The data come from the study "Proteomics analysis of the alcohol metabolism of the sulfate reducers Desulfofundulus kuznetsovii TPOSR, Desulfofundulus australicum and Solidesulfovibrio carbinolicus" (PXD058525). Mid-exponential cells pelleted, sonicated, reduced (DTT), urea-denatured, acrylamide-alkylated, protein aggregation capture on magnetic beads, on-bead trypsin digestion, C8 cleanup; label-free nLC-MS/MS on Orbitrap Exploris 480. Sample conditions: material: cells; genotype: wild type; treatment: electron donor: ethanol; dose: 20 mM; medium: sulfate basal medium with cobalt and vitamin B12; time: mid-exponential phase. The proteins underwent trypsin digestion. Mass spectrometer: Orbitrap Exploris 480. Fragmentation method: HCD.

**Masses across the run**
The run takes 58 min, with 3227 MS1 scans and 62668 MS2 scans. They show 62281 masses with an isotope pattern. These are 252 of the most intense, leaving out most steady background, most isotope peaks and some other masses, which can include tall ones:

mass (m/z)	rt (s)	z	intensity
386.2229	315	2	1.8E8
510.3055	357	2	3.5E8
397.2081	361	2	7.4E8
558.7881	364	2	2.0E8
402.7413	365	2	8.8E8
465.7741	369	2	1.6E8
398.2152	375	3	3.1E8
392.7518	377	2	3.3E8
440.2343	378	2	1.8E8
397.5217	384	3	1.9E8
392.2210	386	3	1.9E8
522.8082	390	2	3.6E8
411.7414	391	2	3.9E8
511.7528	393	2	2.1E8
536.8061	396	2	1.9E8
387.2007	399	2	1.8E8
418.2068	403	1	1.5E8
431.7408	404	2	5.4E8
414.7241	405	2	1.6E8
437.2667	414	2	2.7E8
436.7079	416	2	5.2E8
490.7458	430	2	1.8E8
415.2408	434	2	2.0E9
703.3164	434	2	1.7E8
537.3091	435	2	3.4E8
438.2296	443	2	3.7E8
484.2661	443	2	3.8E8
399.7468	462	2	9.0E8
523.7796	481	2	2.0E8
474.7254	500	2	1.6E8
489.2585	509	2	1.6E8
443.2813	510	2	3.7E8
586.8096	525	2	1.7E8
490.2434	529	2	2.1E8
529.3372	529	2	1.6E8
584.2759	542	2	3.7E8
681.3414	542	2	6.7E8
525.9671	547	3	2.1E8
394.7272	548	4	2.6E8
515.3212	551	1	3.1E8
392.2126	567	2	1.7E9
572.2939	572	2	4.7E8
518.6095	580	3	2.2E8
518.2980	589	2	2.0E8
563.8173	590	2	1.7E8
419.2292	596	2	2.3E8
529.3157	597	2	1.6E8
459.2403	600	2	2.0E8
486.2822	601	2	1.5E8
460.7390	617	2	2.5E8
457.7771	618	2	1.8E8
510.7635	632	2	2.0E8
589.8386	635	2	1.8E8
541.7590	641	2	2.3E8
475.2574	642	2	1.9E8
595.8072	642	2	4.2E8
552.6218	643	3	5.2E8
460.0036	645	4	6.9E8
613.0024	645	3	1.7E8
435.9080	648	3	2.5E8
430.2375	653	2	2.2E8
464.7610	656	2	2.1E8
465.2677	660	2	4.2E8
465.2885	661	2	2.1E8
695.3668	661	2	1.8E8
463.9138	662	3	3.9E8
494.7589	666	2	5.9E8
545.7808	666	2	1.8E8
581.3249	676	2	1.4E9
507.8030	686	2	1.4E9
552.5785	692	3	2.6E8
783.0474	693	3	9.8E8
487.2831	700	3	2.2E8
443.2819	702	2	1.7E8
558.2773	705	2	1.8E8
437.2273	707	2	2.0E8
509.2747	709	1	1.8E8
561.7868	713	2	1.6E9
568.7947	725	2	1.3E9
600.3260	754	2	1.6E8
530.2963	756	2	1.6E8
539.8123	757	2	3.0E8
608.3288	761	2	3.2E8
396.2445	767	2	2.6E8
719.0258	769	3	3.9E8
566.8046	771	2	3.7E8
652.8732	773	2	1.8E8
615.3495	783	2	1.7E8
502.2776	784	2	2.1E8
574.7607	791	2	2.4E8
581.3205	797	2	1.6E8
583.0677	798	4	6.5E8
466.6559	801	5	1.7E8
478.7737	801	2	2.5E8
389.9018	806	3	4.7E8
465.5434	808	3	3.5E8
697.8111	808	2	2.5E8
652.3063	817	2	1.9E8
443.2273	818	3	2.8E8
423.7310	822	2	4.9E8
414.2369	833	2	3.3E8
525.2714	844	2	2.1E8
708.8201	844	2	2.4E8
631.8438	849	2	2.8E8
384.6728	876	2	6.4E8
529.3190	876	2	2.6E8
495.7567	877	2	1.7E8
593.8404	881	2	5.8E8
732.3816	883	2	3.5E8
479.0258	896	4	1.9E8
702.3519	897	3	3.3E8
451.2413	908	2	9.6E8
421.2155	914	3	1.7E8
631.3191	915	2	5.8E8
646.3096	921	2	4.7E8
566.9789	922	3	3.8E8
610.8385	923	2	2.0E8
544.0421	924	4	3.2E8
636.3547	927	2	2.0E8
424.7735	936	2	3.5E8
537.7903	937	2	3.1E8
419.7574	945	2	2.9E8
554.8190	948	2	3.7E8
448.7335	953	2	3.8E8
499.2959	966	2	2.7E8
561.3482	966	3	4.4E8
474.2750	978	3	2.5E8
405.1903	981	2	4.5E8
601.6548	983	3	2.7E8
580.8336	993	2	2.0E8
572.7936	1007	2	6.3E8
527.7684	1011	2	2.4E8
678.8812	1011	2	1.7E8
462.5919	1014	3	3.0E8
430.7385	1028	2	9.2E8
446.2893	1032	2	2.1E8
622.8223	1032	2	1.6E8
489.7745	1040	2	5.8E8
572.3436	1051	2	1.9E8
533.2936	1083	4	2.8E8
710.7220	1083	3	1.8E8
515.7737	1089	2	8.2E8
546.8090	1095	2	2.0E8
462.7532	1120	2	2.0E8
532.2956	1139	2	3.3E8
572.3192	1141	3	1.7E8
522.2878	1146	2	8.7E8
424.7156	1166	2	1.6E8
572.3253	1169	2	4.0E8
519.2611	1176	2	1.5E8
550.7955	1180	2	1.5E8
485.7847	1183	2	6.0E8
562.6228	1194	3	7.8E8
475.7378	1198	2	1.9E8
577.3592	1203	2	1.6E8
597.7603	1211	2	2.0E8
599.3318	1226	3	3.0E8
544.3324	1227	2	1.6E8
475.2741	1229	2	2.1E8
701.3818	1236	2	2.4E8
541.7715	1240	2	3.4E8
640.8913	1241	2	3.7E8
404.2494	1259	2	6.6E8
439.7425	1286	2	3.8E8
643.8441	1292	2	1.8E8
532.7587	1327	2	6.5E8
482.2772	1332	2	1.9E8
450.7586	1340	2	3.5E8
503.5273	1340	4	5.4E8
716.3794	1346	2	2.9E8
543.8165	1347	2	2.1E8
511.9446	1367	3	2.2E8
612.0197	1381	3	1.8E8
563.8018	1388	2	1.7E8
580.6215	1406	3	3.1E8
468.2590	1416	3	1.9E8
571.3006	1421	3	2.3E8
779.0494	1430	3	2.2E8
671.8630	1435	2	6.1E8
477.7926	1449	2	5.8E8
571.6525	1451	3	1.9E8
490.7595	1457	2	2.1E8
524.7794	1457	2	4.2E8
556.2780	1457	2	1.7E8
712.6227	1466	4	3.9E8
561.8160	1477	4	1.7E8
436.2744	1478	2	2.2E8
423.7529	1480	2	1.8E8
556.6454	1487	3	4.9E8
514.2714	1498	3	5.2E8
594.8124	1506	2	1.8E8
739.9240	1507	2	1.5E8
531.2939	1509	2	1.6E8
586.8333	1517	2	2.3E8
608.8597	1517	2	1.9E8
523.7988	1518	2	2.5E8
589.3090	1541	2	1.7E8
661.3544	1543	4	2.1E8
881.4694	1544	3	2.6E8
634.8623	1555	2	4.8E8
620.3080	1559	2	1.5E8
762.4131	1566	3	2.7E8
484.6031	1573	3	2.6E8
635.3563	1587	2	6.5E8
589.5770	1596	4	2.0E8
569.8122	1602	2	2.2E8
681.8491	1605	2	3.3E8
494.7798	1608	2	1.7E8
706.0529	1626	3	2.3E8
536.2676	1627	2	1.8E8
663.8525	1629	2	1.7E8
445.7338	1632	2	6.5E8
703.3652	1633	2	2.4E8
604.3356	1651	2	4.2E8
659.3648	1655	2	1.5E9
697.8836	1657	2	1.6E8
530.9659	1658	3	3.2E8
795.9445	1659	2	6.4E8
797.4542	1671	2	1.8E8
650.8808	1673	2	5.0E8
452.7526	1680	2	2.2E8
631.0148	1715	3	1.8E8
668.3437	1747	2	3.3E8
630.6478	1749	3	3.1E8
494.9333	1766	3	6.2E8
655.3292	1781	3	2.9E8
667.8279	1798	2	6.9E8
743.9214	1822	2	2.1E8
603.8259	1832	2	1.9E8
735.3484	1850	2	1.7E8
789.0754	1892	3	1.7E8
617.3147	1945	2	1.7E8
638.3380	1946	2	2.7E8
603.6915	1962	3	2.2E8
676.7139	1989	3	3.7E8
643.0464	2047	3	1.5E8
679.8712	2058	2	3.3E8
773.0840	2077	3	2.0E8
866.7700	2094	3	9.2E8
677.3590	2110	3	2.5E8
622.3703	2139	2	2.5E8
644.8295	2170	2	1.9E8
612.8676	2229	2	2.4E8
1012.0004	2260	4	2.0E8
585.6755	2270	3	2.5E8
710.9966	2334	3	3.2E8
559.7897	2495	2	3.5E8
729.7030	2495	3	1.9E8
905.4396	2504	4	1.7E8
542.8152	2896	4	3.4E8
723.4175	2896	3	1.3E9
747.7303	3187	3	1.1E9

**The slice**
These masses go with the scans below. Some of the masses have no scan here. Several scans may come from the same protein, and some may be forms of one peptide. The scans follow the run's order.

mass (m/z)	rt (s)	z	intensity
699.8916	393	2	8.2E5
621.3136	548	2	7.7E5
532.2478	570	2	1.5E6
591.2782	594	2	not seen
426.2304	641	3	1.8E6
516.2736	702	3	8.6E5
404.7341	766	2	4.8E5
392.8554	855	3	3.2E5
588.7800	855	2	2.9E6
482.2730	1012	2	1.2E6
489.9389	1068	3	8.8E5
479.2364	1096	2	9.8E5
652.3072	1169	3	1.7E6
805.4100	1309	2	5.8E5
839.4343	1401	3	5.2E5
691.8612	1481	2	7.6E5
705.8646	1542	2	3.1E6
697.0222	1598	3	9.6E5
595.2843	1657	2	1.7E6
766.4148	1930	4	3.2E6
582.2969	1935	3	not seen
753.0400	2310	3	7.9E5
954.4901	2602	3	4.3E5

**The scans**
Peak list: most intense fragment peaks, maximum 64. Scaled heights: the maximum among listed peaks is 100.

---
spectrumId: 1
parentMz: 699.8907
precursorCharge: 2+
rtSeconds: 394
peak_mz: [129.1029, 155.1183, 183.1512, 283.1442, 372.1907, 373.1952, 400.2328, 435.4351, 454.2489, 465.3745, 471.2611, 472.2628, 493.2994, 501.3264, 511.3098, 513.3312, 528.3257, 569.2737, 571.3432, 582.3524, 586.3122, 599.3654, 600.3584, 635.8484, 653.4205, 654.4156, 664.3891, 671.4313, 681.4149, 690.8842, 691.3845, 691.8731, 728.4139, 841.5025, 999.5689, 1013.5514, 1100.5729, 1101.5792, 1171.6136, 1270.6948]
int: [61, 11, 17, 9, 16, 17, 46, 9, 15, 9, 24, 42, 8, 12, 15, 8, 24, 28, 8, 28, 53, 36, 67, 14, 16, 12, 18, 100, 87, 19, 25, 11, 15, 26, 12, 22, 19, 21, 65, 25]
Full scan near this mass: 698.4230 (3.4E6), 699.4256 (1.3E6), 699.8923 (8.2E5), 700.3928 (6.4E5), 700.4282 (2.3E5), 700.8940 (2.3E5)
Fragment ions: 400.2328 [y4]; 528.3257 [y5 +K]; 599.3654 [y6 +A]; 728.4139 [y7 +E]; 841.5025 [y8 +L]; 1013.5514 [y10 +GD]; 1100.5729 [y11 +S]; 1171.6136 [y12 +A]; 586.3122 [y12(2+)]; 1270.6948 [y13 +V]; 635.8484 [y13(2+)]; 999.5689 [b10]; 511.3098 [y5-NH3]; 582.3524 [y6-NH3]; 690.8842 [prec-H2O(2+)]; 691.3845 [prec-NH3(2+)]; 1101.5792 [y11 13C]
Interpretation: KVASGDLEAKPAGR
Estimated confidence: firm, 99%
Protein: Methyl-accepting chemotaxis protein (C3Y92_13485, A0A4P6HPY8, Solidesulfovibrio carbinolicus)

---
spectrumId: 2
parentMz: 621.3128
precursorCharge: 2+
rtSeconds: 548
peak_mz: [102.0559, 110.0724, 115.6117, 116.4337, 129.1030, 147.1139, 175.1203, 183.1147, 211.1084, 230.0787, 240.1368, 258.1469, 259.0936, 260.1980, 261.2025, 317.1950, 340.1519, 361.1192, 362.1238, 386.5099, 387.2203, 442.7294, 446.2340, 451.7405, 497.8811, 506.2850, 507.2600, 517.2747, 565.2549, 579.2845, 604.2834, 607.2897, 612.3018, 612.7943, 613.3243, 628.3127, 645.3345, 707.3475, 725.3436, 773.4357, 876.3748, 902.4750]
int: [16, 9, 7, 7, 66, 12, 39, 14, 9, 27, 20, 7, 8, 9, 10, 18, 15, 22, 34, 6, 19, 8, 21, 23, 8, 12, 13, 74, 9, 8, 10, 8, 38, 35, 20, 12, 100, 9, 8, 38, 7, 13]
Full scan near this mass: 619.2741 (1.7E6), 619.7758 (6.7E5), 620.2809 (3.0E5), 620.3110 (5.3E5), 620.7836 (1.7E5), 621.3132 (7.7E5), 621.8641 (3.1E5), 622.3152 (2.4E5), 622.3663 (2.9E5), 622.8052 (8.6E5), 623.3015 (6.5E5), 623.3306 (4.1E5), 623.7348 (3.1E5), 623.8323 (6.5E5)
Fragment ions: 175.1203 [y1 +R]; 317.1950 [y3 +AA]; 446.2340 [y4 +E]; 517.2747 [y5 +A]; 645.3345 [y6 +Q]; 773.4357 [y7 +K]; 387.2203 [y7(2+)]; 902.4750 [y8 +E]; 451.7405 [y8(2+)]; 211.1084 [b2 +[-17.0265]-QV]; 340.1519 [b3 +E]; 725.3436 [b6 +EKQ]; 628.3127 [y6-NH3]; 442.7294 [y8-H2O(2+)]; 507.2600 [y9-H2O(2+)]; 579.2845 [b5-H2O]; 707.3475 [b6-H2O]; 183.1147 [a2]; 612.3018 [prec-H2O(2+)]; 612.7943 [prec-NH3(2+)]; 240.1368 [internal EK-H2O]; 258.1469 [internal EK]; 259.0936 [internal EE]; 102.0559 [imm(E)]
Interpretation: [-17.0265]-QVEEKQAEAAR
Estimated confidence: firm, 99%
Protein: Methyl-accepting chemotaxis protein (C3Y92_13485, A0A4P6HPY8, Solidesulfovibrio carbinolicus)

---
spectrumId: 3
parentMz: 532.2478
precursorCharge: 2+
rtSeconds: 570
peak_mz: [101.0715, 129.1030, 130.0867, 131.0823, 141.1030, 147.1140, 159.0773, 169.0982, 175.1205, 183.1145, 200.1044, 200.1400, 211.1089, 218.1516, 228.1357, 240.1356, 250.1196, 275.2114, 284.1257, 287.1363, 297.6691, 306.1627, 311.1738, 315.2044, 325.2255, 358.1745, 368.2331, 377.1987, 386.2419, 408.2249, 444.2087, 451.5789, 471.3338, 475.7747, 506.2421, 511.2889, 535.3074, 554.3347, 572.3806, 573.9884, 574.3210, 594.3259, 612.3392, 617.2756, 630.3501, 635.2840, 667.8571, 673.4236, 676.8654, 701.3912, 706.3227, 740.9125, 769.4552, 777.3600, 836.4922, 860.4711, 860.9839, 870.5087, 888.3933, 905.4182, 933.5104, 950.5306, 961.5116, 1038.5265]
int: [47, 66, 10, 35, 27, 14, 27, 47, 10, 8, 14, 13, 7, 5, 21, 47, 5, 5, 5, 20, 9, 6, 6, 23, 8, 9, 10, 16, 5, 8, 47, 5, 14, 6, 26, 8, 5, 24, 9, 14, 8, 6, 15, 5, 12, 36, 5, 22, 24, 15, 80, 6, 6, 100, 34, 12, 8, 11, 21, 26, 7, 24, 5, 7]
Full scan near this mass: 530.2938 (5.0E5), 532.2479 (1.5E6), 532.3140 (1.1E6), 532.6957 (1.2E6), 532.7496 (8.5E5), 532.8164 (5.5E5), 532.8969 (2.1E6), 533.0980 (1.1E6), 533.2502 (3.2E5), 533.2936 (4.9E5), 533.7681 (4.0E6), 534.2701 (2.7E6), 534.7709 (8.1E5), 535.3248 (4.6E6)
Fragment ions: 175.1205 [y1 +R]; 306.1627 [y2 +M]; 377.1987 [y3 +A]; 506.2421 [y4 +E]; 635.2840 [y5 +E]; 706.3227 [y6 +A]; 777.3600 [y7 +A]; 905.4182 [y8 +Q]; 159.0773 [b2 +SA]; 287.1363 [b3 +Q]; 358.1745 [b4 +A]; 617.2756 [y5-H2O]; 888.3933 [y8-NH3]; 444.2087 [y8-H2O(2+)]; 131.0823 [a2]; 101.0715 [imm(Q)]
Interpretation: SAQAAEEAMR
Estimated confidence: firm, 99%
Protein: Methyl-accepting chemotaxis protein (C3Y92_13485, A0A4P6HPY8, Solidesulfovibrio carbinolicus)
Likely interfering peptide: KLDATTAPAAPAAKPADAQTSKPAAPAK, charge 5, m/z 532.70; its peaks: 147.1140 [y1]; 218.1516 [y2]; 315.2044 [y3]; 386.2419 [y4]; 554.3347 [y6]; 630.3501 [b6]; 701.3912 [b7]; 870.5087 [y9]

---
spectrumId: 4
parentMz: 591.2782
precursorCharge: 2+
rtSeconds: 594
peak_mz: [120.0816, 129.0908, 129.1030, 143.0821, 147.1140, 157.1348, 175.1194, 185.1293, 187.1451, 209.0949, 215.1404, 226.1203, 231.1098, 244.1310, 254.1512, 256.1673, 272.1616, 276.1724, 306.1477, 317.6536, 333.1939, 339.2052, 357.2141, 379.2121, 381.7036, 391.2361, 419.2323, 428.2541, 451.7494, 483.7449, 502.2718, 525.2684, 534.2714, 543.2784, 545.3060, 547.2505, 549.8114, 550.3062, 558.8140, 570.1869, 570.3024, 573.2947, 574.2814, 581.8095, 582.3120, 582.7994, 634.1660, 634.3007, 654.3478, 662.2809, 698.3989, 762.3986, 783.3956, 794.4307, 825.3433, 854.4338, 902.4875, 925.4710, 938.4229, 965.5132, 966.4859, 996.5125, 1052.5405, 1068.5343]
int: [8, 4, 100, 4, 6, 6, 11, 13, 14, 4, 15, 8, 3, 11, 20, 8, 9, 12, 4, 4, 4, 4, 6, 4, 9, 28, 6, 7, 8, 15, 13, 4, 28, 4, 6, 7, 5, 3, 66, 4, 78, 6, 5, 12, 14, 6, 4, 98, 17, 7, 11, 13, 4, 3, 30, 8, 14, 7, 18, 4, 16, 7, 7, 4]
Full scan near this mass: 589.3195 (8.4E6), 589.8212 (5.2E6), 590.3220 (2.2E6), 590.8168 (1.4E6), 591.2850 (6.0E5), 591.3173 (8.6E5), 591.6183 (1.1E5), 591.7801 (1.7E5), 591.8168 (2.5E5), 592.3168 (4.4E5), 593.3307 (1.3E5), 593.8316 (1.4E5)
Fragment ions: 175.1194 [y1 +R]; 547.2505 [y5]; 662.2809 [y6 +D]; 825.3433 [y7 +Y]; 938.4229 [y8 +I]; 244.1310 [b2 +DK]; 357.2141 [b3 +I]; 226.1203 [b2-H2O]; 339.2052 [b3-H2O]; 502.2718 [b4-H2O]
Interpretation: DKIYDEAGDR
Estimated confidence: good, 90%
Protein: N-acetylglucosaminyltransferase (C3Y92_16270, A0A4V0YR63, Solidesulfovibrio carbinolicus)
Likely interfering peptide: LTGFKPGM[+15.9949]SAR, charge 2, m/z 590.81; its peaks: 215.1404 [b2]; 272.1616 [b3]; 419.2323 [b4]; 634.3007 [y6]; 762.3986 [y7]; 966.4859 [y9]

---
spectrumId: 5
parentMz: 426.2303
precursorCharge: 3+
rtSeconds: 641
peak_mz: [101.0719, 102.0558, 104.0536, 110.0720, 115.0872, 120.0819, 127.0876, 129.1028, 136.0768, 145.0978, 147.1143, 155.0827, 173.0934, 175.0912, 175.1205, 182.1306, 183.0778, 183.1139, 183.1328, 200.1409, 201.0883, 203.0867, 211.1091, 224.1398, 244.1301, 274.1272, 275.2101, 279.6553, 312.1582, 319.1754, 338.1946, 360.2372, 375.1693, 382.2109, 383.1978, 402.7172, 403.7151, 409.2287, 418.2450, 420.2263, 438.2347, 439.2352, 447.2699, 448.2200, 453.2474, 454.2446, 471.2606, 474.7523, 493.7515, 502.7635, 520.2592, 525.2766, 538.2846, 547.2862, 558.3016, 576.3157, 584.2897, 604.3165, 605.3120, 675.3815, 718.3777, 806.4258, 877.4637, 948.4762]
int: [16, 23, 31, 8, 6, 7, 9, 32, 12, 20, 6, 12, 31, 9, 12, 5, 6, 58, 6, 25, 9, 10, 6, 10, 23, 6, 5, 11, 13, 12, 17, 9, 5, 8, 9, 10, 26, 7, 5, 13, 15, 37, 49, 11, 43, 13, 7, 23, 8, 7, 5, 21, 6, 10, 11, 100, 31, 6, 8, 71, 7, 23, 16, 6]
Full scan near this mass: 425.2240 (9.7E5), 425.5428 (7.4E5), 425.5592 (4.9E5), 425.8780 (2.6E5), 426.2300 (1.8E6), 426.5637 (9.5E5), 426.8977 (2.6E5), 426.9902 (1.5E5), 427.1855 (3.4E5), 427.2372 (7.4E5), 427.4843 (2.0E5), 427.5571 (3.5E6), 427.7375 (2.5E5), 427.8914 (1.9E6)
Fragment ions: 147.1143 [y1 +K]; 360.2372 [y3 +GR]; 447.2699 [y4 +S]; 224.1398 [y4(2+)]; 576.3157 [y5 +E]; 675.3815 [y6 +V]; 338.1946 [y6(2+)]; 806.4258 [y7 +M]; 403.7151 [y7(2+)]; 877.4637 [y8 +A]; 439.2352 [y8(2+)]; 474.7523 [y9(2+) +A]; 525.2766 [y10(2+) +T]; 471.2606 [b5]; 129.1028 [y1-H2O]; 558.3016 [y5-H2O]; 279.6553 [y5-H2O(2+)]; 211.1091 [b2-NH3]; 312.1582 [b3-NH3]; 382.2109 [b4-H2O]; 383.1978 [b4-NH3]; 453.2474 [b5-H2O]; 584.2897 [b6-H2O]; 101.0719 [a1]; 200.1409 [a2]; 420.2263 [prec-H2O(3+)]; 145.0978 [internal TA-CO]; 155.0827 [internal TA-H2O]; 173.0934 [internal TA]; 175.0912 [internal AM-CO]; 203.0867 [internal AM]; 244.1301 [internal TAA]; 375.1693 [internal TAAM]; 102.0558 [imm(E)]; 104.0536 [imm(M)]
Interpretation: QVTAAMVESGRK
Estimated confidence: firm, 99%
Protein: Methyl-accepting chemotaxis protein (C3Y92_13485, A0A4P6HPY8, Solidesulfovibrio carbinolicus)

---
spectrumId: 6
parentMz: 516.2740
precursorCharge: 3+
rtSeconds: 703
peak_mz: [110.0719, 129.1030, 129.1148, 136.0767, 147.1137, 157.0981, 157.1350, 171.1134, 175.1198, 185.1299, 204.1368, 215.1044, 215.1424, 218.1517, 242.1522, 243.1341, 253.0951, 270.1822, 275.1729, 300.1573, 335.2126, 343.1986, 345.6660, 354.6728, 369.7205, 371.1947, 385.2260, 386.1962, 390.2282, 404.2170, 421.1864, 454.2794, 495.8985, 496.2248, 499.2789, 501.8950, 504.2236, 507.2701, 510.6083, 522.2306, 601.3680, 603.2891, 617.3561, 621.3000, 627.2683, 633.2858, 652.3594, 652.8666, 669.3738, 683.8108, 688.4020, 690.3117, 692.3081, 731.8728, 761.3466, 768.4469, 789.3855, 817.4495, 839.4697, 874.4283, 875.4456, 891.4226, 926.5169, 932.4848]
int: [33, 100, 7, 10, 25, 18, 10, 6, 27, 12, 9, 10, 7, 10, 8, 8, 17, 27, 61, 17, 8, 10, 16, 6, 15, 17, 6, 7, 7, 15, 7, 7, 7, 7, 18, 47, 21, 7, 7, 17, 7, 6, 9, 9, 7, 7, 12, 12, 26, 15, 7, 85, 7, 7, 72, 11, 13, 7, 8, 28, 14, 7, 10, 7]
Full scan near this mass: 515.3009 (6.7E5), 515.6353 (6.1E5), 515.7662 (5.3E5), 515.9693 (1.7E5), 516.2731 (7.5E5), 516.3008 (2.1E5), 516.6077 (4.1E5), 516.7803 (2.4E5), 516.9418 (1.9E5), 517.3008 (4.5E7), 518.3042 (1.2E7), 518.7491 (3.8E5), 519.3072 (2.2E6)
Fragment ions: 147.1137 [y1 +K]; 204.1368 [y2 +G]; 454.2794 [y4 +HI]; 669.3738 [y6 +SQ]; 768.4469 [y7 +V]; 839.4697 [y8 +A]; 926.5169 [y9 +S]; 253.0951 [b2 +HD]; 421.1864 [b4 +PA]; 522.2306 [b5 +T]; 621.3000 [b6 +V]; 354.6728 [b7(2+) +S]; 129.1030 [y1-H2O]; 652.3594 [y6-NH3]; 504.2236 [b5-H2O]; 603.2891 [b6-H2O]; 690.3117 [b7-H2O]; 345.6660 [b7-H2O(2+)]; 761.3466 [b8-H2O]; 510.6083 [prec-NH3(3+)]; 110.0719 [imm(H)]
Interpretation: HDPATVSAVSQHIGK
Estimated confidence: firm, 99%
Protein: Methyl-accepting chemotaxis protein (C3Y92_13485, A0A4P6HPY8, Solidesulfovibrio carbinolicus)

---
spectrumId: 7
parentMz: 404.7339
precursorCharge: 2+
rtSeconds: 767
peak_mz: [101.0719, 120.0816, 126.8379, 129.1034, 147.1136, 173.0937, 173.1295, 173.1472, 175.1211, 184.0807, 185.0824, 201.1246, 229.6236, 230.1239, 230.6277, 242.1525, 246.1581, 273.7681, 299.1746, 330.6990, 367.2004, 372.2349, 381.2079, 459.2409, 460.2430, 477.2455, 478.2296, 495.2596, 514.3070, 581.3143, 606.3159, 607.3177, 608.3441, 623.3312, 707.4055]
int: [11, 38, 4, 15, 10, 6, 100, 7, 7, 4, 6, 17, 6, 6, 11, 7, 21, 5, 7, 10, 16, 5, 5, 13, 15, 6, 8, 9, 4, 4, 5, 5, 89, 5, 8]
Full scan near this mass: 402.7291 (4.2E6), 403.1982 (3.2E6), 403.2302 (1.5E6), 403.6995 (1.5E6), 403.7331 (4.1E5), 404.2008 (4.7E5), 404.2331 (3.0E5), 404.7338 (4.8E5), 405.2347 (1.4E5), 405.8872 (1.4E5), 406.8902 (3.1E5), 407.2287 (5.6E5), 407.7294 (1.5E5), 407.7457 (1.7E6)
Fragment ions: 147.1136 [y1 +K]; 367.2004 [y3 +GY]; 495.2596 [y4 +Q]; 608.3441 [y5 +L]; 201.1246 [b2 +TV]; 129.1034 [y1-H2O]; 477.2455 [y4-H2O]; 478.2296 [y4-NH3]; 173.1295 [a2]; 242.1525 [internal LQ]; 299.1746 [internal LQG]; 101.0719 [imm(Q)]
Interpretation: TVLQGYK
Estimated confidence: good, 95%
Protein: Carbohydrate deacetylase (C3Y92_10020, A0A4P6HK01, Solidesulfovibrio carbinolicus)

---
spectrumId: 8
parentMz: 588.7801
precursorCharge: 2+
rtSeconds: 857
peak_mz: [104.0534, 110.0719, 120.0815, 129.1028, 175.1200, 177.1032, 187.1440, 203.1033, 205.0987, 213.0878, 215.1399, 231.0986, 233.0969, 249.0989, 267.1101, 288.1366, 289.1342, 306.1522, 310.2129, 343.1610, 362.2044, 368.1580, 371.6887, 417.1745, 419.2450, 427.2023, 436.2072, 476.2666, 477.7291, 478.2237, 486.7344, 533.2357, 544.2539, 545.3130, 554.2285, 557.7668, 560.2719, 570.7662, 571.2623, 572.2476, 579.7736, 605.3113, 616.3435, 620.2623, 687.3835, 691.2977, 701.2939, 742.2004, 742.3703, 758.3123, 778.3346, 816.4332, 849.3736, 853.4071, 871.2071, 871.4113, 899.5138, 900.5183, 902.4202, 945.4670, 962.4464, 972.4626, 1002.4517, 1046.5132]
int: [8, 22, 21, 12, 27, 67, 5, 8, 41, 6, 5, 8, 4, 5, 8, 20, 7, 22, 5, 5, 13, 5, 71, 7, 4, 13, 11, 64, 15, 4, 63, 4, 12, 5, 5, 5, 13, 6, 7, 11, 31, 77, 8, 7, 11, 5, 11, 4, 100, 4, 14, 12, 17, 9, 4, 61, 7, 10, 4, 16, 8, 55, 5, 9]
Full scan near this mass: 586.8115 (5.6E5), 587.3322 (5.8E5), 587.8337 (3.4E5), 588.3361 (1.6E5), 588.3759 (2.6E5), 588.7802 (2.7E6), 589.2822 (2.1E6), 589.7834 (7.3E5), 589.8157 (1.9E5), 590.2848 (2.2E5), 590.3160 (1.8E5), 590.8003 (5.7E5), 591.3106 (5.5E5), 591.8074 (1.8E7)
Fragment ions: 175.1200 [y1 +R]; 419.2450 [y3 +IM]; 476.2666 [y4 +G]; 605.3113 [y5 +E]; 742.3703 [y6 +H]; 371.6887 [y6(2+)]; 972.4626 [y8 +TE]; 486.7344 [y8(2+)]; 560.2719 [y9(2+) +F]; 205.0987 [b2 +GF]; 572.2476 [b5 +TEH]; 701.2939 [b6 +E]; 758.3123 [b7 +G]; 436.2072 [b8(2+) +I]; 1002.4517 [b9 +M]; 289.1342 [y2-NH3]; 853.4071 [y7-H2O]; 477.7291 [y8-H2O(2+)]; 478.2237 [y8-NH3(2+)]; 288.1366 [b3-H2O]; 417.1745 [b4-H2O]; 427.2023 [b8-H2O(2+)]; 177.1032 [a2]; 544.2539 [a5]; 579.7736 [prec-H2O(2+)]; 203.1033 [internal TE-CO]; 213.0878 [internal TE-H2O]; 231.0986 [internal TE]; 249.0989 [internal EH-H2O]; 267.1101 [internal EH]; 368.1580 [internal TEH]; 104.0534 [imm(M)]; 110.0719 [imm(H)]; 120.0815 [imm(F)]
Interpretation: GFTEHEGIMR
Estimated confidence: firm, 99%
Protein: Methyl-accepting chemotaxis protein (C3Y92_13485, A0A4P6HPY8, Solidesulfovibrio carbinolicus)

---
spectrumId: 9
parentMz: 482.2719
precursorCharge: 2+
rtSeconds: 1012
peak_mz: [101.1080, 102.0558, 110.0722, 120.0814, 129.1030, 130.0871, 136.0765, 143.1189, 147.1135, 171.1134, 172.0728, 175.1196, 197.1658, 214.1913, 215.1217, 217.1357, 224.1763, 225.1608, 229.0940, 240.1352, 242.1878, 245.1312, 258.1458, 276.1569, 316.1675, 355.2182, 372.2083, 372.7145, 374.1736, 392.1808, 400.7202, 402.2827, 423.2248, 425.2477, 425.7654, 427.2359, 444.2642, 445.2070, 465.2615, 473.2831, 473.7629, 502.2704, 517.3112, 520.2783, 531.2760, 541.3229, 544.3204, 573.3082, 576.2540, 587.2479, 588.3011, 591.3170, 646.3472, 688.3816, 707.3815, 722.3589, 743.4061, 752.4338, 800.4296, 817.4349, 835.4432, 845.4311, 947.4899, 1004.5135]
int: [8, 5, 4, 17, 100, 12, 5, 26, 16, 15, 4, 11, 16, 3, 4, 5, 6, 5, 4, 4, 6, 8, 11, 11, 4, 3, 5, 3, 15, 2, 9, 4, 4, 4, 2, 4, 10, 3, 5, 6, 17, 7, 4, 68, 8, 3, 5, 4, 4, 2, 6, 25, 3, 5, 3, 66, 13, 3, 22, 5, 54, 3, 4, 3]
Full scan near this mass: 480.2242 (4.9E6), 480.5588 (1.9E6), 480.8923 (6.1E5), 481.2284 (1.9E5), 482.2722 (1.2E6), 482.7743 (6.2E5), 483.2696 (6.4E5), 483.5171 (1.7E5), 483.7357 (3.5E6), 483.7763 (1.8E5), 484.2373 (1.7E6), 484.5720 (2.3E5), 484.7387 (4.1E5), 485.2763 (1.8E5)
Fragment ions: 147.1135 [y1 +K]; 276.1569 [y2 +E]; 423.2248 [y3 +F]; 520.2783 [y4 +P]; 591.3170 [y5 +A]; 722.3589 [y6 +M]; 835.4432 [y7 +L]; 242.1878 [b2 +KL]; 444.2642 [b4 +MA]; 541.3229 [b5 +P]; 688.3816 [b6 +F]; 817.4349 [b7 +E]; 129.1030 [y1-H2O]; 130.0871 [y1-NH3]; 258.1458 [y2-H2O]; 502.2704 [y4-H2O]; 573.3082 [y5-H2O]; 224.1763 [b2-H2O]; 225.1608 [b2-NH3]; 355.2182 [b3-H2O]; 427.2359 [b4-NH3]; 101.1080 [a1]; 214.1913 [a2]; 473.7629 [prec-NH3(2+)]; 245.1312 [internal LM]; 316.1675 [internal APF]; 374.1736 [internal PFE]; 445.2070 [internal APFE]; 102.0558 [imm(E)]; 120.0814 [imm(F)]
Interpretation: KLMAPFEK
Estimated confidence: firm, 99%
Protein: Methyl-accepting chemotaxis protein (C3Y92_13485, A0A4P6HPY8, Solidesulfovibrio carbinolicus)
Likely interfering peptide: AVVNGGFGPEDVKR, charge 3, m/z 482.25; its peaks: 171.1134 [b2]; 175.1196 [y1]; 402.2827 [y3]; 517.3112 [y4]; 743.4061 [y6]; 800.4296 [y7]

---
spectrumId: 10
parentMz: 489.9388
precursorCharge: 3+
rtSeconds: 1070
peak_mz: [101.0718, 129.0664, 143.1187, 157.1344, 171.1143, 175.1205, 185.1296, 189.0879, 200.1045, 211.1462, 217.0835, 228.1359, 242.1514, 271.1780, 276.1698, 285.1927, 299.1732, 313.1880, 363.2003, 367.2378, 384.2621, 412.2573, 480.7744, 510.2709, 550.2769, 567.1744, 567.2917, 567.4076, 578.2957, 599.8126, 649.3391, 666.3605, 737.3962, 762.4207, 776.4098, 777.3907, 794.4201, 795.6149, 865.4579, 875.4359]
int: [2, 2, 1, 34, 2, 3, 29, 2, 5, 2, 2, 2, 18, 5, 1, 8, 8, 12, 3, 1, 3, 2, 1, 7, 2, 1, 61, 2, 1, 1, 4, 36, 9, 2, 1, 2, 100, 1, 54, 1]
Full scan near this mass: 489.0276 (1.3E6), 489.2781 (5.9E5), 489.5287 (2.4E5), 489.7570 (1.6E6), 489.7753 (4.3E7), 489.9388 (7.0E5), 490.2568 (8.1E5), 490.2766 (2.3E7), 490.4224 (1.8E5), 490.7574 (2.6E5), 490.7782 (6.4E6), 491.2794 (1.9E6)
Fragment ions: 175.1205 [y1 +R]; 550.2769 [y9(2+)]; 599.8126 [y10(2+) +V]; 649.3391 [y11(2+) +V]; 171.1143 [b2 +VA]; 143.1187 [a2]
Interpretation: VAVVDVNPDEVRR
Estimated confidence: tentative, 50%
Protein: Carbohydrate deacetylase (C3Y92_10020, A0A4P6HK01, Solidesulfovibrio carbinolicus), if the peptide is right
Likely interfering peptide: IAGAVGFSTR, charge 2, m/z 489.77; its peaks: 185.1296 [b2]; 242.1514 [b3]; 313.1880 [b4]; 363.2003 [y3]; 412.2573 [b5]; 510.2709 [y4]; 567.2917 [y5]; 666.3605 [y6]; 737.3962 [y7]; 794.4201 [y8]; 865.4579 [y9]

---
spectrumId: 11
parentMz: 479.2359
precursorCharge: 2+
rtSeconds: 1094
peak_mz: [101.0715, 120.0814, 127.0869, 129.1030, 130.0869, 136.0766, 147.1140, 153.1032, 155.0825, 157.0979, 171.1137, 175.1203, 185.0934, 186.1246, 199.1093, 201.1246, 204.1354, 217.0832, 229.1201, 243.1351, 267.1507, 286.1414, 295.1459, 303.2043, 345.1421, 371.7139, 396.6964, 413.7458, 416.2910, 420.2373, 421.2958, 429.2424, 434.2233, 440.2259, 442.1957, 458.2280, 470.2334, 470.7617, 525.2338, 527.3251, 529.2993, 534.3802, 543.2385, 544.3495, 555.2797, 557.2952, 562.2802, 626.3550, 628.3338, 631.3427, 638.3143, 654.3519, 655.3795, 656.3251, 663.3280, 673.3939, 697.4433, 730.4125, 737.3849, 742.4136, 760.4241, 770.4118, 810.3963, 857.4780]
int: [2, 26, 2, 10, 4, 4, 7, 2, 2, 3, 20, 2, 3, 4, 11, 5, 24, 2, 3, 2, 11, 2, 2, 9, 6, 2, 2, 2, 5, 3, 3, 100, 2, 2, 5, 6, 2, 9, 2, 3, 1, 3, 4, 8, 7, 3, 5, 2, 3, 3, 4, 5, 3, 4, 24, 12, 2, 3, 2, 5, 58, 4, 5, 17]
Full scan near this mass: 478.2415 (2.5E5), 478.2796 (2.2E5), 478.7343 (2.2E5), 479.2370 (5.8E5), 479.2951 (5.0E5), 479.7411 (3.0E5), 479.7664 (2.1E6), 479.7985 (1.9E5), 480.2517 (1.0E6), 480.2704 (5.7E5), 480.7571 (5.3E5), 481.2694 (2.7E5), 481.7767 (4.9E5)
Fragment ions: 175.1203 [y1 +R]; 434.2233 [y3 +QM]; 562.2802 [y4 +Q]; 663.3280 [y5 +T]; 810.3963 [y6 +F]; 295.1459 [b2 +FF]; 396.6964 [y6-H2O(2+)]; 267.1507 [a2]; 470.2334 [prec-H2O(2+)]; 101.0715 [imm(Q)]; 120.0814 [imm(F)]
Interpretation: FFTQQMR
Estimated confidence: good, 85%
Protein: N-acetylglucosaminyltransferase (C3Y92_16270, A0A4V0YR63, Solidesulfovibrio carbinolicus)

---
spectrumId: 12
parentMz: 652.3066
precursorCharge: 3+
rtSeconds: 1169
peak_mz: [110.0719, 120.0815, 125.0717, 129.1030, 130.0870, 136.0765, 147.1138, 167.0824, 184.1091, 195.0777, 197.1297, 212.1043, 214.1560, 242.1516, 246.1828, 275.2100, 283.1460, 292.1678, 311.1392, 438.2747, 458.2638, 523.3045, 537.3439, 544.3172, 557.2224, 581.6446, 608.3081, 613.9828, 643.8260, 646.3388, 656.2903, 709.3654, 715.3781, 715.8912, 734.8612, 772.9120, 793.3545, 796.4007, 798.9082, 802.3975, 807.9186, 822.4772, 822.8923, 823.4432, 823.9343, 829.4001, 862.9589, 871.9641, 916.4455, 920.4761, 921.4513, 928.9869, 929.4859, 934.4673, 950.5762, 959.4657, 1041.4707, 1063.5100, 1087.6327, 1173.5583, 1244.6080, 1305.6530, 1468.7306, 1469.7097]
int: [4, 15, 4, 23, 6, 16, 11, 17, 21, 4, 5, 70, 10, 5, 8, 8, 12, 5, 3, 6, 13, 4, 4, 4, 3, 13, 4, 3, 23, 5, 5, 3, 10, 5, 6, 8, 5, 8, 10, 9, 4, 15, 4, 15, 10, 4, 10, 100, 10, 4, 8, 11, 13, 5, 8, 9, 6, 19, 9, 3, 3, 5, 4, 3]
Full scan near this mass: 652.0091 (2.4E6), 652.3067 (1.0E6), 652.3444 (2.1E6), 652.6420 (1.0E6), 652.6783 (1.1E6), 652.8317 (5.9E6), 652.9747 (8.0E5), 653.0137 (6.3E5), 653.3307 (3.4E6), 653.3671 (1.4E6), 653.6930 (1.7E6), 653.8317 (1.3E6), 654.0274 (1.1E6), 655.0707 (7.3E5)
Fragment ions: 523.3045 [y4]; 709.3654 [y6 +AD]; 796.4007 [y7 +S]; 959.4657 [y8 +Y]; 1173.5583 [y10 +DV]; 1244.6080 [y11 +A]; 822.8923 [y15(2+)]; 311.1392 [b2 +YF]; 283.1460 [a2]; 120.0815 [imm(F)]; 136.0765 [imm(Y)]
Interpretation: YFSQGQADVYSADGKYR
Estimated confidence: good, 90%
Protein: N-acetylglucosaminyltransferase (C3Y92_16270, A0A4V0YR63, Solidesulfovibrio carbinolicus)
Likely interfering peptide: QLFNSQEPDVK, charge 2, m/z 652.83; its peaks: 147.1138 [y1]; 242.1516 [b2]; 246.1828 [y2]; 458.2638 [y4]; 802.3975 [y7]; 916.4455 [y8]; 1063.5100 [y9]

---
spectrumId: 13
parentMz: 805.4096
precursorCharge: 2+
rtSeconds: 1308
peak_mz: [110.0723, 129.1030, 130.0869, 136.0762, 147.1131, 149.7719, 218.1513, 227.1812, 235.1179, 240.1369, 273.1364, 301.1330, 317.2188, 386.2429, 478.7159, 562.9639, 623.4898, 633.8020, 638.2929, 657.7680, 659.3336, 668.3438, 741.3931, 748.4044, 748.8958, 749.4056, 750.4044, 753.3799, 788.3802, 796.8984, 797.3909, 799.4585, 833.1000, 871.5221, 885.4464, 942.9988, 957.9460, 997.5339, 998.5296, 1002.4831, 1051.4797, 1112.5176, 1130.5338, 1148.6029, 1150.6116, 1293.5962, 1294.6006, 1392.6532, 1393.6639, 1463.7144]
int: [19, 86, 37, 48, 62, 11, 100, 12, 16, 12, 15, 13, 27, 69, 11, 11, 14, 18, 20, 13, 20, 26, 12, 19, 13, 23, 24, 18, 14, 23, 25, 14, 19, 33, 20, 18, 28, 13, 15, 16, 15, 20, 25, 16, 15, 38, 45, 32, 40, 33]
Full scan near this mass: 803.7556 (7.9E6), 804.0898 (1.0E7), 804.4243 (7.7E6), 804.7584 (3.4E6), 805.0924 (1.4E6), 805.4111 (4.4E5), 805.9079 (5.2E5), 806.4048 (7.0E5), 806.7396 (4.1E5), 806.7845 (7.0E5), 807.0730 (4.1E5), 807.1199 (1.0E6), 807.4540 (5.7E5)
Fragment ions: 147.1131 [y1 +K]; 218.1513 [y2 +A]; 317.2188 [y3 +V]; 797.3909 [y7]; 301.1330 [b2 +NW]; 1130.5338 [b9]; 1293.5962 [b10 +Y]; 1392.6532 [b11 +V]; 1463.7144 [b12 +A]; 129.1030 [y1-H2O]; 130.0869 [y1-NH3]; 1112.5176 [b9-H2O]; 638.2929 [b10-H2O(2+)]; 273.1364 [a2]; 796.8984 [prec-NH3(2+)]; 136.0762 [imm(Y)]; 1294.6006 [b10 13C]; 1393.6639 [b11 13C]
Interpretation: NWQLRDETSYVAK
Estimated confidence: firm, 99%
Protein: Methyl-accepting chemotaxis protein (C3Y92_13485, A0A4P6HPY8, Solidesulfovibrio carbinolicus)

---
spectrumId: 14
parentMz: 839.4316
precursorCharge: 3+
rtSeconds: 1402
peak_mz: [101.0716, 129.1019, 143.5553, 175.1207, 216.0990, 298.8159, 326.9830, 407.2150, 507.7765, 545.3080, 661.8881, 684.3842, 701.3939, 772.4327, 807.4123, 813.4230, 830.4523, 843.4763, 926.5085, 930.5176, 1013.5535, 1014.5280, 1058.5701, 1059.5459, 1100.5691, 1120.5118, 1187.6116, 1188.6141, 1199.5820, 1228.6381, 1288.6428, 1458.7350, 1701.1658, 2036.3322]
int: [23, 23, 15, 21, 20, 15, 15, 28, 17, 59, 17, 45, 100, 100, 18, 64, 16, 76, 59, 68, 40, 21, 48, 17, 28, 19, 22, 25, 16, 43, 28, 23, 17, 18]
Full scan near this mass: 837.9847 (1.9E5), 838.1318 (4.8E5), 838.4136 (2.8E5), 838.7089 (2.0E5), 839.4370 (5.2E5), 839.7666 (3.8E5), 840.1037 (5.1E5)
Fragment ions: 175.1207 [y1 +R]; 545.3080 [y4 +ELQ]; 701.3939 [y6 +GV]; 772.4327 [y7 +A]; 843.4763 [y8 +A]; 930.5176 [y9 +S]; 1058.5701 [y10 +Q]; 1187.6116 [y11 +E]; 1288.6428 [y12 +T]; 684.3842 [b7]; 813.4230 [b8 +E]; 407.2150 [b8(2+)]; 926.5085 [b9 +L]; 1013.5535 [b10 +S]; 1100.5691 [b11 +S]; 1228.6381 [b12 +Q]; 1458.7350 [b14 +TE]; 216.0990 [internal SQ]; 101.0716 [imm(Q)]; 1188.6141 [y11 13C]
Interpretation: RLSGAAQELSSQTEQSAAGVELQR
Estimated confidence: firm, 99%
Protein: Methyl-accepting chemotaxis protein (C3Y92_13485, A0A4P6HPY8, Solidesulfovibrio carbinolicus)

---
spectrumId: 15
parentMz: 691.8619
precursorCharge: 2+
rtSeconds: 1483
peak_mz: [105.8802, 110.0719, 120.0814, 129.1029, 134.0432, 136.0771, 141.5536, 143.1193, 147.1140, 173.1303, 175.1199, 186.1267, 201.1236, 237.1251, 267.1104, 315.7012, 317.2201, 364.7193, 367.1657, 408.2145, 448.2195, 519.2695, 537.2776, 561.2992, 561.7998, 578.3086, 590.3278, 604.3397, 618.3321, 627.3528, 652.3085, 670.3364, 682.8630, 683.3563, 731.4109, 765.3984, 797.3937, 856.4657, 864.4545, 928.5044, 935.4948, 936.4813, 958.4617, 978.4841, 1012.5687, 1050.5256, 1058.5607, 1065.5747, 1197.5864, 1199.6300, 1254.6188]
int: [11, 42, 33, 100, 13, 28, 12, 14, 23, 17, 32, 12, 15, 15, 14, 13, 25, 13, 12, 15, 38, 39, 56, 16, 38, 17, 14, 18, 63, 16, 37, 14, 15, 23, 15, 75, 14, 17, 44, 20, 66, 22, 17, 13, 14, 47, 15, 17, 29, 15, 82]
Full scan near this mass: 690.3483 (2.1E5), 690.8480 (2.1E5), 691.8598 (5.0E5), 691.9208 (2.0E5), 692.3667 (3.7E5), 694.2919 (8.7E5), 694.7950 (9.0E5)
Fragment ions: 175.1199 [y1 +R]; 537.2776 [y4 +AYQ]; 652.3085 [y5 +D]; 765.3984 [y6 +I]; 864.4545 [y7 +V]; 935.4948 [y8 +A]; 1050.5256 [y9 +D]; 1197.5864 [y10 +F]; 1254.6188 [y11 +G]; 186.1267 [b2 +KG]; 448.2195 [b4 +FD]; 618.3321 [b6 +AV]; 731.4109 [b7 +I]; 519.2695 [y4-H2O]; 590.3278 [a6]; 682.8630 [prec-H2O(2+)]; 683.3563 [prec-NH3(2+)]; 120.0814 [imm(F)]; 136.0771 [imm(Y)]
Interpretation: KGFDAVIDAYQR
Estimated confidence: firm, 99%
Protein: Methyl-accepting chemotaxis protein (C3Y92_13485, A0A4P6HPY8, Solidesulfovibrio carbinolicus)

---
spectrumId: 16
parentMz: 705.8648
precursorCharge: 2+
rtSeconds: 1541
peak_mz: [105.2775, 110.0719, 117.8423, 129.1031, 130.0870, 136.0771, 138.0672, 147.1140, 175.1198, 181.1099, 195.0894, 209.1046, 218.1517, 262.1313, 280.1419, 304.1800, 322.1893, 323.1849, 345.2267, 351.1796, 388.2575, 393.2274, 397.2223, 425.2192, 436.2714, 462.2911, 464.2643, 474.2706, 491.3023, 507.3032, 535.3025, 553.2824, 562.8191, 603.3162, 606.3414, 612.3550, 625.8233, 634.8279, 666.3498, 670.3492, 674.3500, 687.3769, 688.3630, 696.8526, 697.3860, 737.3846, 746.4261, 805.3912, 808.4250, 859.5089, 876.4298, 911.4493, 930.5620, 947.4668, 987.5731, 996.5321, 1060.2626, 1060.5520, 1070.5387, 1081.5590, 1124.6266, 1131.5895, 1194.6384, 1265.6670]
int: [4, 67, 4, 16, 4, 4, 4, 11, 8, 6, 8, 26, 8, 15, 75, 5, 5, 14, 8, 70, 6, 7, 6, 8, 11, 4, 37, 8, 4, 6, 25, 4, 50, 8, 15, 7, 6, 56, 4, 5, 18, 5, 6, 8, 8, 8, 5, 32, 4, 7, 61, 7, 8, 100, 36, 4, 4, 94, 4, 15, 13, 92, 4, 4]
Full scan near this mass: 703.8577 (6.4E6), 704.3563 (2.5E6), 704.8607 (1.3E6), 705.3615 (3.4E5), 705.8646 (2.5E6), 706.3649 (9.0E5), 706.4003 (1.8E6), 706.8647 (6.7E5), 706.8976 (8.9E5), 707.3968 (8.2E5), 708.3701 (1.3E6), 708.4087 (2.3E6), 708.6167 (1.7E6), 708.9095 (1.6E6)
Fragment ions: 175.1198 [y1 +R]; 345.2267 [y3 +LG]; 474.2706 [y4 +E]; 603.3162 [y5 +E]; 674.3500 [y6 +A]; 805.3912 [y7 +M]; 876.4298 [y8 +A]; 947.4668 [y9 +A]; 1060.5520 [y10 +L]; 1131.5895 [y11 +A]; 634.8279 [y12(2+) +H]; 670.3492 [y13(2+) +A]; 280.1419 [b3 +AAH]; 351.1796 [b4 +A]; 464.2643 [b5 +L]; 535.3025 [b6 +A]; 606.3414 [b7 +A]; 737.3846 [b8 +M]; 808.4250 [b9 +A]; 625.8233 [y12-H2O(2+)]; 262.1313 [b3-H2O]; 323.1849 [a4]; 436.2714 [a5]; 507.3032 [a6]; 181.1099 [internal AH-CO]; 209.1046 [internal AH]; 322.1893 [internal HAL]; 393.2274 [internal AHAL]; 110.0719 [imm(H)]
Interpretation: AAHALAAMAEELGR
Estimated confidence: firm, 99%
Protein: Methyl-accepting chemotaxis protein (C3Y92_13485, A0A4P6HPY8, Solidesulfovibrio carbinolicus)
Likely interfering peptide: TSVHGAINMLGLAK, charge 2, m/z 706.40; its peaks: 147.1140 [y1]; 218.1517 [y2]; 388.2575 [y4]; 425.2192 [b4]; 746.4261 [y7]; 859.5089 [y8]; 911.4493 [b9]; 987.5731 [y10]; 1081.5590 [b11]; 1124.6266 [y11]; 1194.6384 [b12]; 1265.6670 [b13]

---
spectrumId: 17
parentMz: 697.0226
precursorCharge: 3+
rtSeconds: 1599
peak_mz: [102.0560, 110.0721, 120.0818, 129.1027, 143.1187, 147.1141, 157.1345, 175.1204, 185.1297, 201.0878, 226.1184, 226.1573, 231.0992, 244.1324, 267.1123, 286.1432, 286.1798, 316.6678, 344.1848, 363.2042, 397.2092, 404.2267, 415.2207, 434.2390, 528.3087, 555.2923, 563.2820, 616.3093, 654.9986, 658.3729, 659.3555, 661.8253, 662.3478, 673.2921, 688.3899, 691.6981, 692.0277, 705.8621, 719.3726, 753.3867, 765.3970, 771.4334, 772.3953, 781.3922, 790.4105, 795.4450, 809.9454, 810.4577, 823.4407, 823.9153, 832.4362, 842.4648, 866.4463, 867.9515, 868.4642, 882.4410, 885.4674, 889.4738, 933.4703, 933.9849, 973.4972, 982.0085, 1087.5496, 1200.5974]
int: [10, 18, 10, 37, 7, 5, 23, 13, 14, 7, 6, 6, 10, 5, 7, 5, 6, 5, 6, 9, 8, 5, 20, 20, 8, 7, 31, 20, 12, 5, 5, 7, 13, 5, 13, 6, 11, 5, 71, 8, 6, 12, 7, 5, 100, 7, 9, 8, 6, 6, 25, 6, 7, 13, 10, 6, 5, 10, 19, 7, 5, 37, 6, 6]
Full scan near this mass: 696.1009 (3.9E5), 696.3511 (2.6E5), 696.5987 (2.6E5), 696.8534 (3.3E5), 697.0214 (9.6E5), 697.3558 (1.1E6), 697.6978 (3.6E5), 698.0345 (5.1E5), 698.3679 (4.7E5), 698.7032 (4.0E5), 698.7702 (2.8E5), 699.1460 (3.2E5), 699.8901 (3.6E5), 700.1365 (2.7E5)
Fragment ions: 175.1204 [y1 +R]; 363.2042 [y3 +TS]; 434.2390 [y4 +A]; 563.2820 [y5 +E]; 662.3478 [y6 +V]; 719.3726 [y7 +G]; 790.4105 [y8 +A]; 889.4738 [y9 +V]; 781.3922 [y16(2+)]; 185.1297 [b2 +AI]; 286.1798 [b3 +T]; 415.2207 [b4 +E]; 528.3087 [b5 +I]; 771.4334 [b8 +SGV]; 842.4648 [b9 +A]; 1200.5974 [b12 +EDN]; 772.3953 [y8-H2O]; 397.2092 [b4-H2O]; 157.1345 [a2]; 201.0878 [internal AE]; 226.1184 [internal SGV-H2O]; 231.0992 [internal TE]; 244.1324 [internal SGV]; 286.1432 [internal GVE]; 344.1848 [internal ITE]; 102.0560 [imm(E)]
Interpretation: AITEISGVAEDNVAGVEATSR
Estimated confidence: firm, 99%
Protein: Methyl-accepting chemotaxis protein (C3Y92_13485, A0A4P6HPY8, Solidesulfovibrio carbinolicus)

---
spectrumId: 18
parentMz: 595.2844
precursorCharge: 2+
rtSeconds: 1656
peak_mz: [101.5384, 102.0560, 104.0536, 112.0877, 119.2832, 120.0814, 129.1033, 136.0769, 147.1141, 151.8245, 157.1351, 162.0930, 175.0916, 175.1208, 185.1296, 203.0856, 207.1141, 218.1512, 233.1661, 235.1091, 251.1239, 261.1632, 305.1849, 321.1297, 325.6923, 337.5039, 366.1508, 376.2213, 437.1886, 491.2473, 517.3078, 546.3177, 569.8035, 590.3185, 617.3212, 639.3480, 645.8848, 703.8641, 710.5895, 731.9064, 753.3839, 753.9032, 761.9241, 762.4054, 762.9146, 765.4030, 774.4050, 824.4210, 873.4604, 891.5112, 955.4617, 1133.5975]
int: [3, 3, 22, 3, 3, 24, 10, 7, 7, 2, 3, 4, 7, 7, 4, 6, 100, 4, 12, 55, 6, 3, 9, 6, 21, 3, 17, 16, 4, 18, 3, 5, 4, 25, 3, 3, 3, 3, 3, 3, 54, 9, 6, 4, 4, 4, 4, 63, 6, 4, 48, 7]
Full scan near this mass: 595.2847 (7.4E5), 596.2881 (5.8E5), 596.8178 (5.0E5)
Fragment ions: 147.1141 [y1 +K]; 218.1512 [y2 +A]; 305.1849 [y3 +S]; 376.2213 [y4 +A]; 491.2473 [y5 +D]; 590.3185 [y6 +V]; 753.3839 [y7 +Y]; 824.4210 [y8 +A]; 955.4617 [y9 +M]; 235.1091 [b2 +SF]; 366.1508 [b3 +M]; 437.1886 [b4 +A]; 129.1033 [y1-H2O]; 207.1141 [a2]; 175.0916 [internal MA-CO]; 203.0856 [internal MA]; 104.0536 [imm(M)]; 120.0814 [imm(F)]; 136.0769 [imm(Y)]
Interpretation: SFMAYVDASAK
Estimated confidence: firm, 99%
Protein: Methyl-accepting chemotaxis protein (C3Y92_13485, A0A4P6HPY8, Solidesulfovibrio carbinolicus)

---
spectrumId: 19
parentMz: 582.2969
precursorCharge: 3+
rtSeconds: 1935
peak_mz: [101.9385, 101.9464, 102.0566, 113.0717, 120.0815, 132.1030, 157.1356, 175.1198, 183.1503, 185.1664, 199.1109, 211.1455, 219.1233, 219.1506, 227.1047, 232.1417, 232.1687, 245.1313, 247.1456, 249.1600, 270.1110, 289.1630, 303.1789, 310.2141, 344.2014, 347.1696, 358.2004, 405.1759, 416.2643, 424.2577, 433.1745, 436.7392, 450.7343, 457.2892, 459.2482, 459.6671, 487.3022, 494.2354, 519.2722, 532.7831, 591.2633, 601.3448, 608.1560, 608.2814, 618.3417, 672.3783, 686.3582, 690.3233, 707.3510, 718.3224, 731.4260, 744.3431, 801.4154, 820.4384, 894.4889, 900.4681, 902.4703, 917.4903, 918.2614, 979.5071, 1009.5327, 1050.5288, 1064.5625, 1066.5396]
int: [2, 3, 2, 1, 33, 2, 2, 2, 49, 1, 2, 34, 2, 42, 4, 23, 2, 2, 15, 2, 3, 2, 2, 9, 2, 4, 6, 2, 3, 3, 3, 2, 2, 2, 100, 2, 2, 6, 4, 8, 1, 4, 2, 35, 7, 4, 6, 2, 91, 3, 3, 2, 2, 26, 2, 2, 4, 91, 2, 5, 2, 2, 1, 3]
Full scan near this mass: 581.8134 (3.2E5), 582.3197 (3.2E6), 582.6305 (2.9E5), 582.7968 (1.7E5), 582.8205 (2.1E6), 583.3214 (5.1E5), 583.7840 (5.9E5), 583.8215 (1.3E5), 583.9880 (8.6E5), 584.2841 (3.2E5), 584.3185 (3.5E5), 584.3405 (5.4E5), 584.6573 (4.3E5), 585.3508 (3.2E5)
Fragment ions: 175.1198 [y1 +R]; 232.1417 [y2 +G]; 303.1789 [y3 +A]; 416.2643 [y4 +L]; 487.3022 [y5 +A]; 601.3448 [y6 +N]; 672.3783 [y7 +A]; 801.4154 [y8 +E]; 902.4703 [y9 +T]; 744.3431 [b8]; 102.0566 [imm(E)]
Interpretation: GMDQAVAAVTEANALAGR
Estimated confidence: good, 90%
Protein: Methyl-accepting chemotaxis protein (C3Y92_13485, A0A4P6HPY8, Solidesulfovibrio carbinolicus)
Likely interfering peptide: VFPIVNFDGR, charge 2, m/z 582.32; its peaks: 247.1456 [b2]; 344.2014 [b3]; 347.1696 [y3]; 494.2354 [y4]; 608.2814 [y5]; 707.3510 [y6]; 820.4384 [y7]; 917.4903 [y8]; 1064.5625 [y9]

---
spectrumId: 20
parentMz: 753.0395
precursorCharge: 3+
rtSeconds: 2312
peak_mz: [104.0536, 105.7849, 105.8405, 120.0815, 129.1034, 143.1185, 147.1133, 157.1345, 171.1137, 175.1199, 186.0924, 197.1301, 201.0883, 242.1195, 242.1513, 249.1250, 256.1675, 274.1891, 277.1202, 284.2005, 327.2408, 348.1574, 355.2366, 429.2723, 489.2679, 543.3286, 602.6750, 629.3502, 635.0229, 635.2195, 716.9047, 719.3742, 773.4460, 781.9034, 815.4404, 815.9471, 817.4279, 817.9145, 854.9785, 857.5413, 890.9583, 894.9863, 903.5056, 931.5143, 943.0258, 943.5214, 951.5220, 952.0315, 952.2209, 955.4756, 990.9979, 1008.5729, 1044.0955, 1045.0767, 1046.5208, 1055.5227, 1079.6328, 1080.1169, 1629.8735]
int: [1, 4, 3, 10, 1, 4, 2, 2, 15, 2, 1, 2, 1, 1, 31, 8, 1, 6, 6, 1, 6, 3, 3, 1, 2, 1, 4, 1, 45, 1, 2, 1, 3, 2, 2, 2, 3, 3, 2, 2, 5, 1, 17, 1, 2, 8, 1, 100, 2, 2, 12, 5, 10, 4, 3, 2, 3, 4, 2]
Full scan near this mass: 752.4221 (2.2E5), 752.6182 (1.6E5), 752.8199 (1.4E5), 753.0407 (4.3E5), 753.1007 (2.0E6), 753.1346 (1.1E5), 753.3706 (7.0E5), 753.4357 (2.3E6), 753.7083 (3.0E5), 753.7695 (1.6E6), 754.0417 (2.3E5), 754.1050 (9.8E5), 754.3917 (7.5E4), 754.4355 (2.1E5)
Fragment ions: 147.1133 [y1 +K]; 489.2679 [y4 +DNL]; 719.3742 [y6 +MV]; 781.9034 [y14(2+)]; 817.4279 [y15(2+) +A]; 890.9583 [y16(2+) +F]; 955.4756 [y17(2+) +E]; 990.9979 [y18(2+) +A]; 1055.5227 [y19(2+) +E]; 277.1202 [b2 +FE]; 348.1574 [b3 +A]; 129.1034 [y1-H2O]; 1046.5208 [y19-H2O(2+)]; 249.1250 [a2]; 104.0536 [imm(M)]; 120.0815 [imm(F)]
Interpretation: FEAEFAALRDDTTAMVDNLK
Estimated confidence: good, 90%
Protein: Methyl-accepting chemotaxis protein (C3Y92_13485, A0A4P6HPY8, Solidesulfovibrio carbinolicus)

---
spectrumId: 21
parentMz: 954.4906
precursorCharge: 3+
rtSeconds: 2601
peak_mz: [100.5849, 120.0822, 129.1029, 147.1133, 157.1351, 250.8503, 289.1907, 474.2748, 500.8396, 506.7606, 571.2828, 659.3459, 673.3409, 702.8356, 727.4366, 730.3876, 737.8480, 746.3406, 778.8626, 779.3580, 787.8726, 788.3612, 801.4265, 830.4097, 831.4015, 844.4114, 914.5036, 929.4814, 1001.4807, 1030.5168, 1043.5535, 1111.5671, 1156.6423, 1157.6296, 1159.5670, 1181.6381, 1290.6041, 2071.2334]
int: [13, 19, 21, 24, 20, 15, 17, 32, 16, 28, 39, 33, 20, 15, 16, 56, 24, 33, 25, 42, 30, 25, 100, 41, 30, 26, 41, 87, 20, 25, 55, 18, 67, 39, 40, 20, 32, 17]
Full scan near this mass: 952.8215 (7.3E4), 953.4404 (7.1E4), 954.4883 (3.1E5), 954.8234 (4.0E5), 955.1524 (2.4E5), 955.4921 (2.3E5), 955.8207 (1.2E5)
Fragment ions: 147.1133 [y1 +K]; 289.1907 [y3 +AA]; 474.2748 [y5 +GQ]; 659.3459 [y7 +NA]; 730.3876 [y8 +A]; 801.4265 [y9 +A]; 914.5036 [y10 +I]; 1043.5535 [y11 +E]; 1156.6423 [y12 +L]; 830.4097 [b8]; 929.4814 [b9 +V]; 1030.5168 [b10 +T]; 1159.5670 [b11 +Q[+0.9840]]; 1290.6041 [b12 +M]; 702.8356 [b13(2+) +N]; 746.3406 [b14(2+) +S]; 129.1029 [y1-H2O]; 506.7606 [b10-H2O(2+)]; 571.2828 [b11-H2O(2+)]; 787.8726 [b15-H2O(2+)]; 788.3612 [b15-NH3(2+)]; 844.4114 [b16-H2O(2+)]
Interpretation: RVDETASAVTQ[+0.9840]MNSTILEIAANAGQAAK
Estimated confidence: firm, 98%
Protein: Methyl-accepting chemotaxis protein (C3Y92_13485, A0A4P6HPY8, Solidesulfovibrio carbinolicus)

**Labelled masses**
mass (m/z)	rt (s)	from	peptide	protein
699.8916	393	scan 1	KVASGDLEAKPAGR	Methyl-accepting chemotaxis protein (A0A4P6HPY8)
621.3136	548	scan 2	[-17.0265]-QVEEKQAEAAR	Methyl-accepting chemotaxis protein (A0A4P6HPY8)
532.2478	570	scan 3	SAQAAEEAMR	Methyl-accepting chemotaxis protein (A0A4P6HPY8)
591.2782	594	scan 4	DKIYDEAGDR	N-acetylglucosaminyltransferase (A0A4V0YR63)
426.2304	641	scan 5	QVTAAMVESGRK	Methyl-accepting chemotaxis protein (A0A4P6HPY8)
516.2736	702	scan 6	HDPATVSAVSQHIGK	Methyl-accepting chemotaxis protein (A0A4P6HPY8)
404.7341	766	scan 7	TVLQGYK	Carbohydrate deacetylase (A0A4P6HK01)
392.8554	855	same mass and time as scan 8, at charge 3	GFTEHEGIMR	Methyl-accepting chemotaxis protein (A0A4P6HPY8)
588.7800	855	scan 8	GFTEHEGIMR	Methyl-accepting chemotaxis protein (A0A4P6HPY8)
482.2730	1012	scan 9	KLMAPFEK	Methyl-accepting chemotaxis protein (A0A4P6HPY8)
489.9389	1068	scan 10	VAVVDVNPDEVRR (uncertain)	Carbohydrate deacetylase (A0A4P6HK01), if the peptide is right
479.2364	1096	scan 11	FFTQQMR	N-acetylglucosaminyltransferase (A0A4V0YR63)
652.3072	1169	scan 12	YFSQGQADVYSADGKYR	N-acetylglucosaminyltransferase (A0A4V0YR63)
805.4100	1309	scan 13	NWQLRDETSYVAK	Methyl-accepting chemotaxis protein (A0A4P6HPY8)
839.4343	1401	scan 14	RLSGAAQELSSQTEQSAAGVELQR	Methyl-accepting chemotaxis protein (A0A4P6HPY8)
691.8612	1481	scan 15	KGFDAVIDAYQR	Methyl-accepting chemotaxis protein (A0A4P6HPY8)
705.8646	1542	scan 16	AAHALAAMAEELGR	Methyl-accepting chemotaxis protein (A0A4P6HPY8)
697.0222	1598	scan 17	AITEISGVAEDNVAGVEATSR	Methyl-accepting chemotaxis protein (A0A4P6HPY8)
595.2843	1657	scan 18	SFMAYVDASAK	Methyl-accepting chemotaxis protein (A0A4P6HPY8)
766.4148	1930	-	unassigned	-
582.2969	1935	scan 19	GMDQAVAAVTEANALAGR	Methyl-accepting chemotaxis protein (A0A4P6HPY8)
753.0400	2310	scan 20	FEAEFAALRDDTTAMVDNLK	Methyl-accepting chemotaxis protein (A0A4P6HPY8)
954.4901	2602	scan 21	RVDETASAVTQ[+0.9840]MNSTILEIAANAGQAAK	Methyl-accepting chemotaxis protein (A0A4P6HPY8)

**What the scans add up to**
- Scans 1, 2, 3, 5, 6, 8, 9, 13, 14, 15, 16, 17, 18, 19, 20 and 21: 16 peptides of Methyl-accepting chemotaxis protein (C3Y92_13485, A0A4P6HPY8, Solidesulfovibrio carbinolicus). These scans cover residues 63-77, 121-130, 164-176, 200-222, 225-243, 298-331, 336-356, 385-408, 410-437, 557-574 and 613-647 of its 685 residues.
- Scans 4, 11 and 12: 3 peptides of N-acetylglucosaminyltransferase (C3Y92_16270, A0A4V0YR63, Solidesulfovibrio carbinolicus). These scans cover residues 32-48, 249-258 and 423-429 of its 556 residues.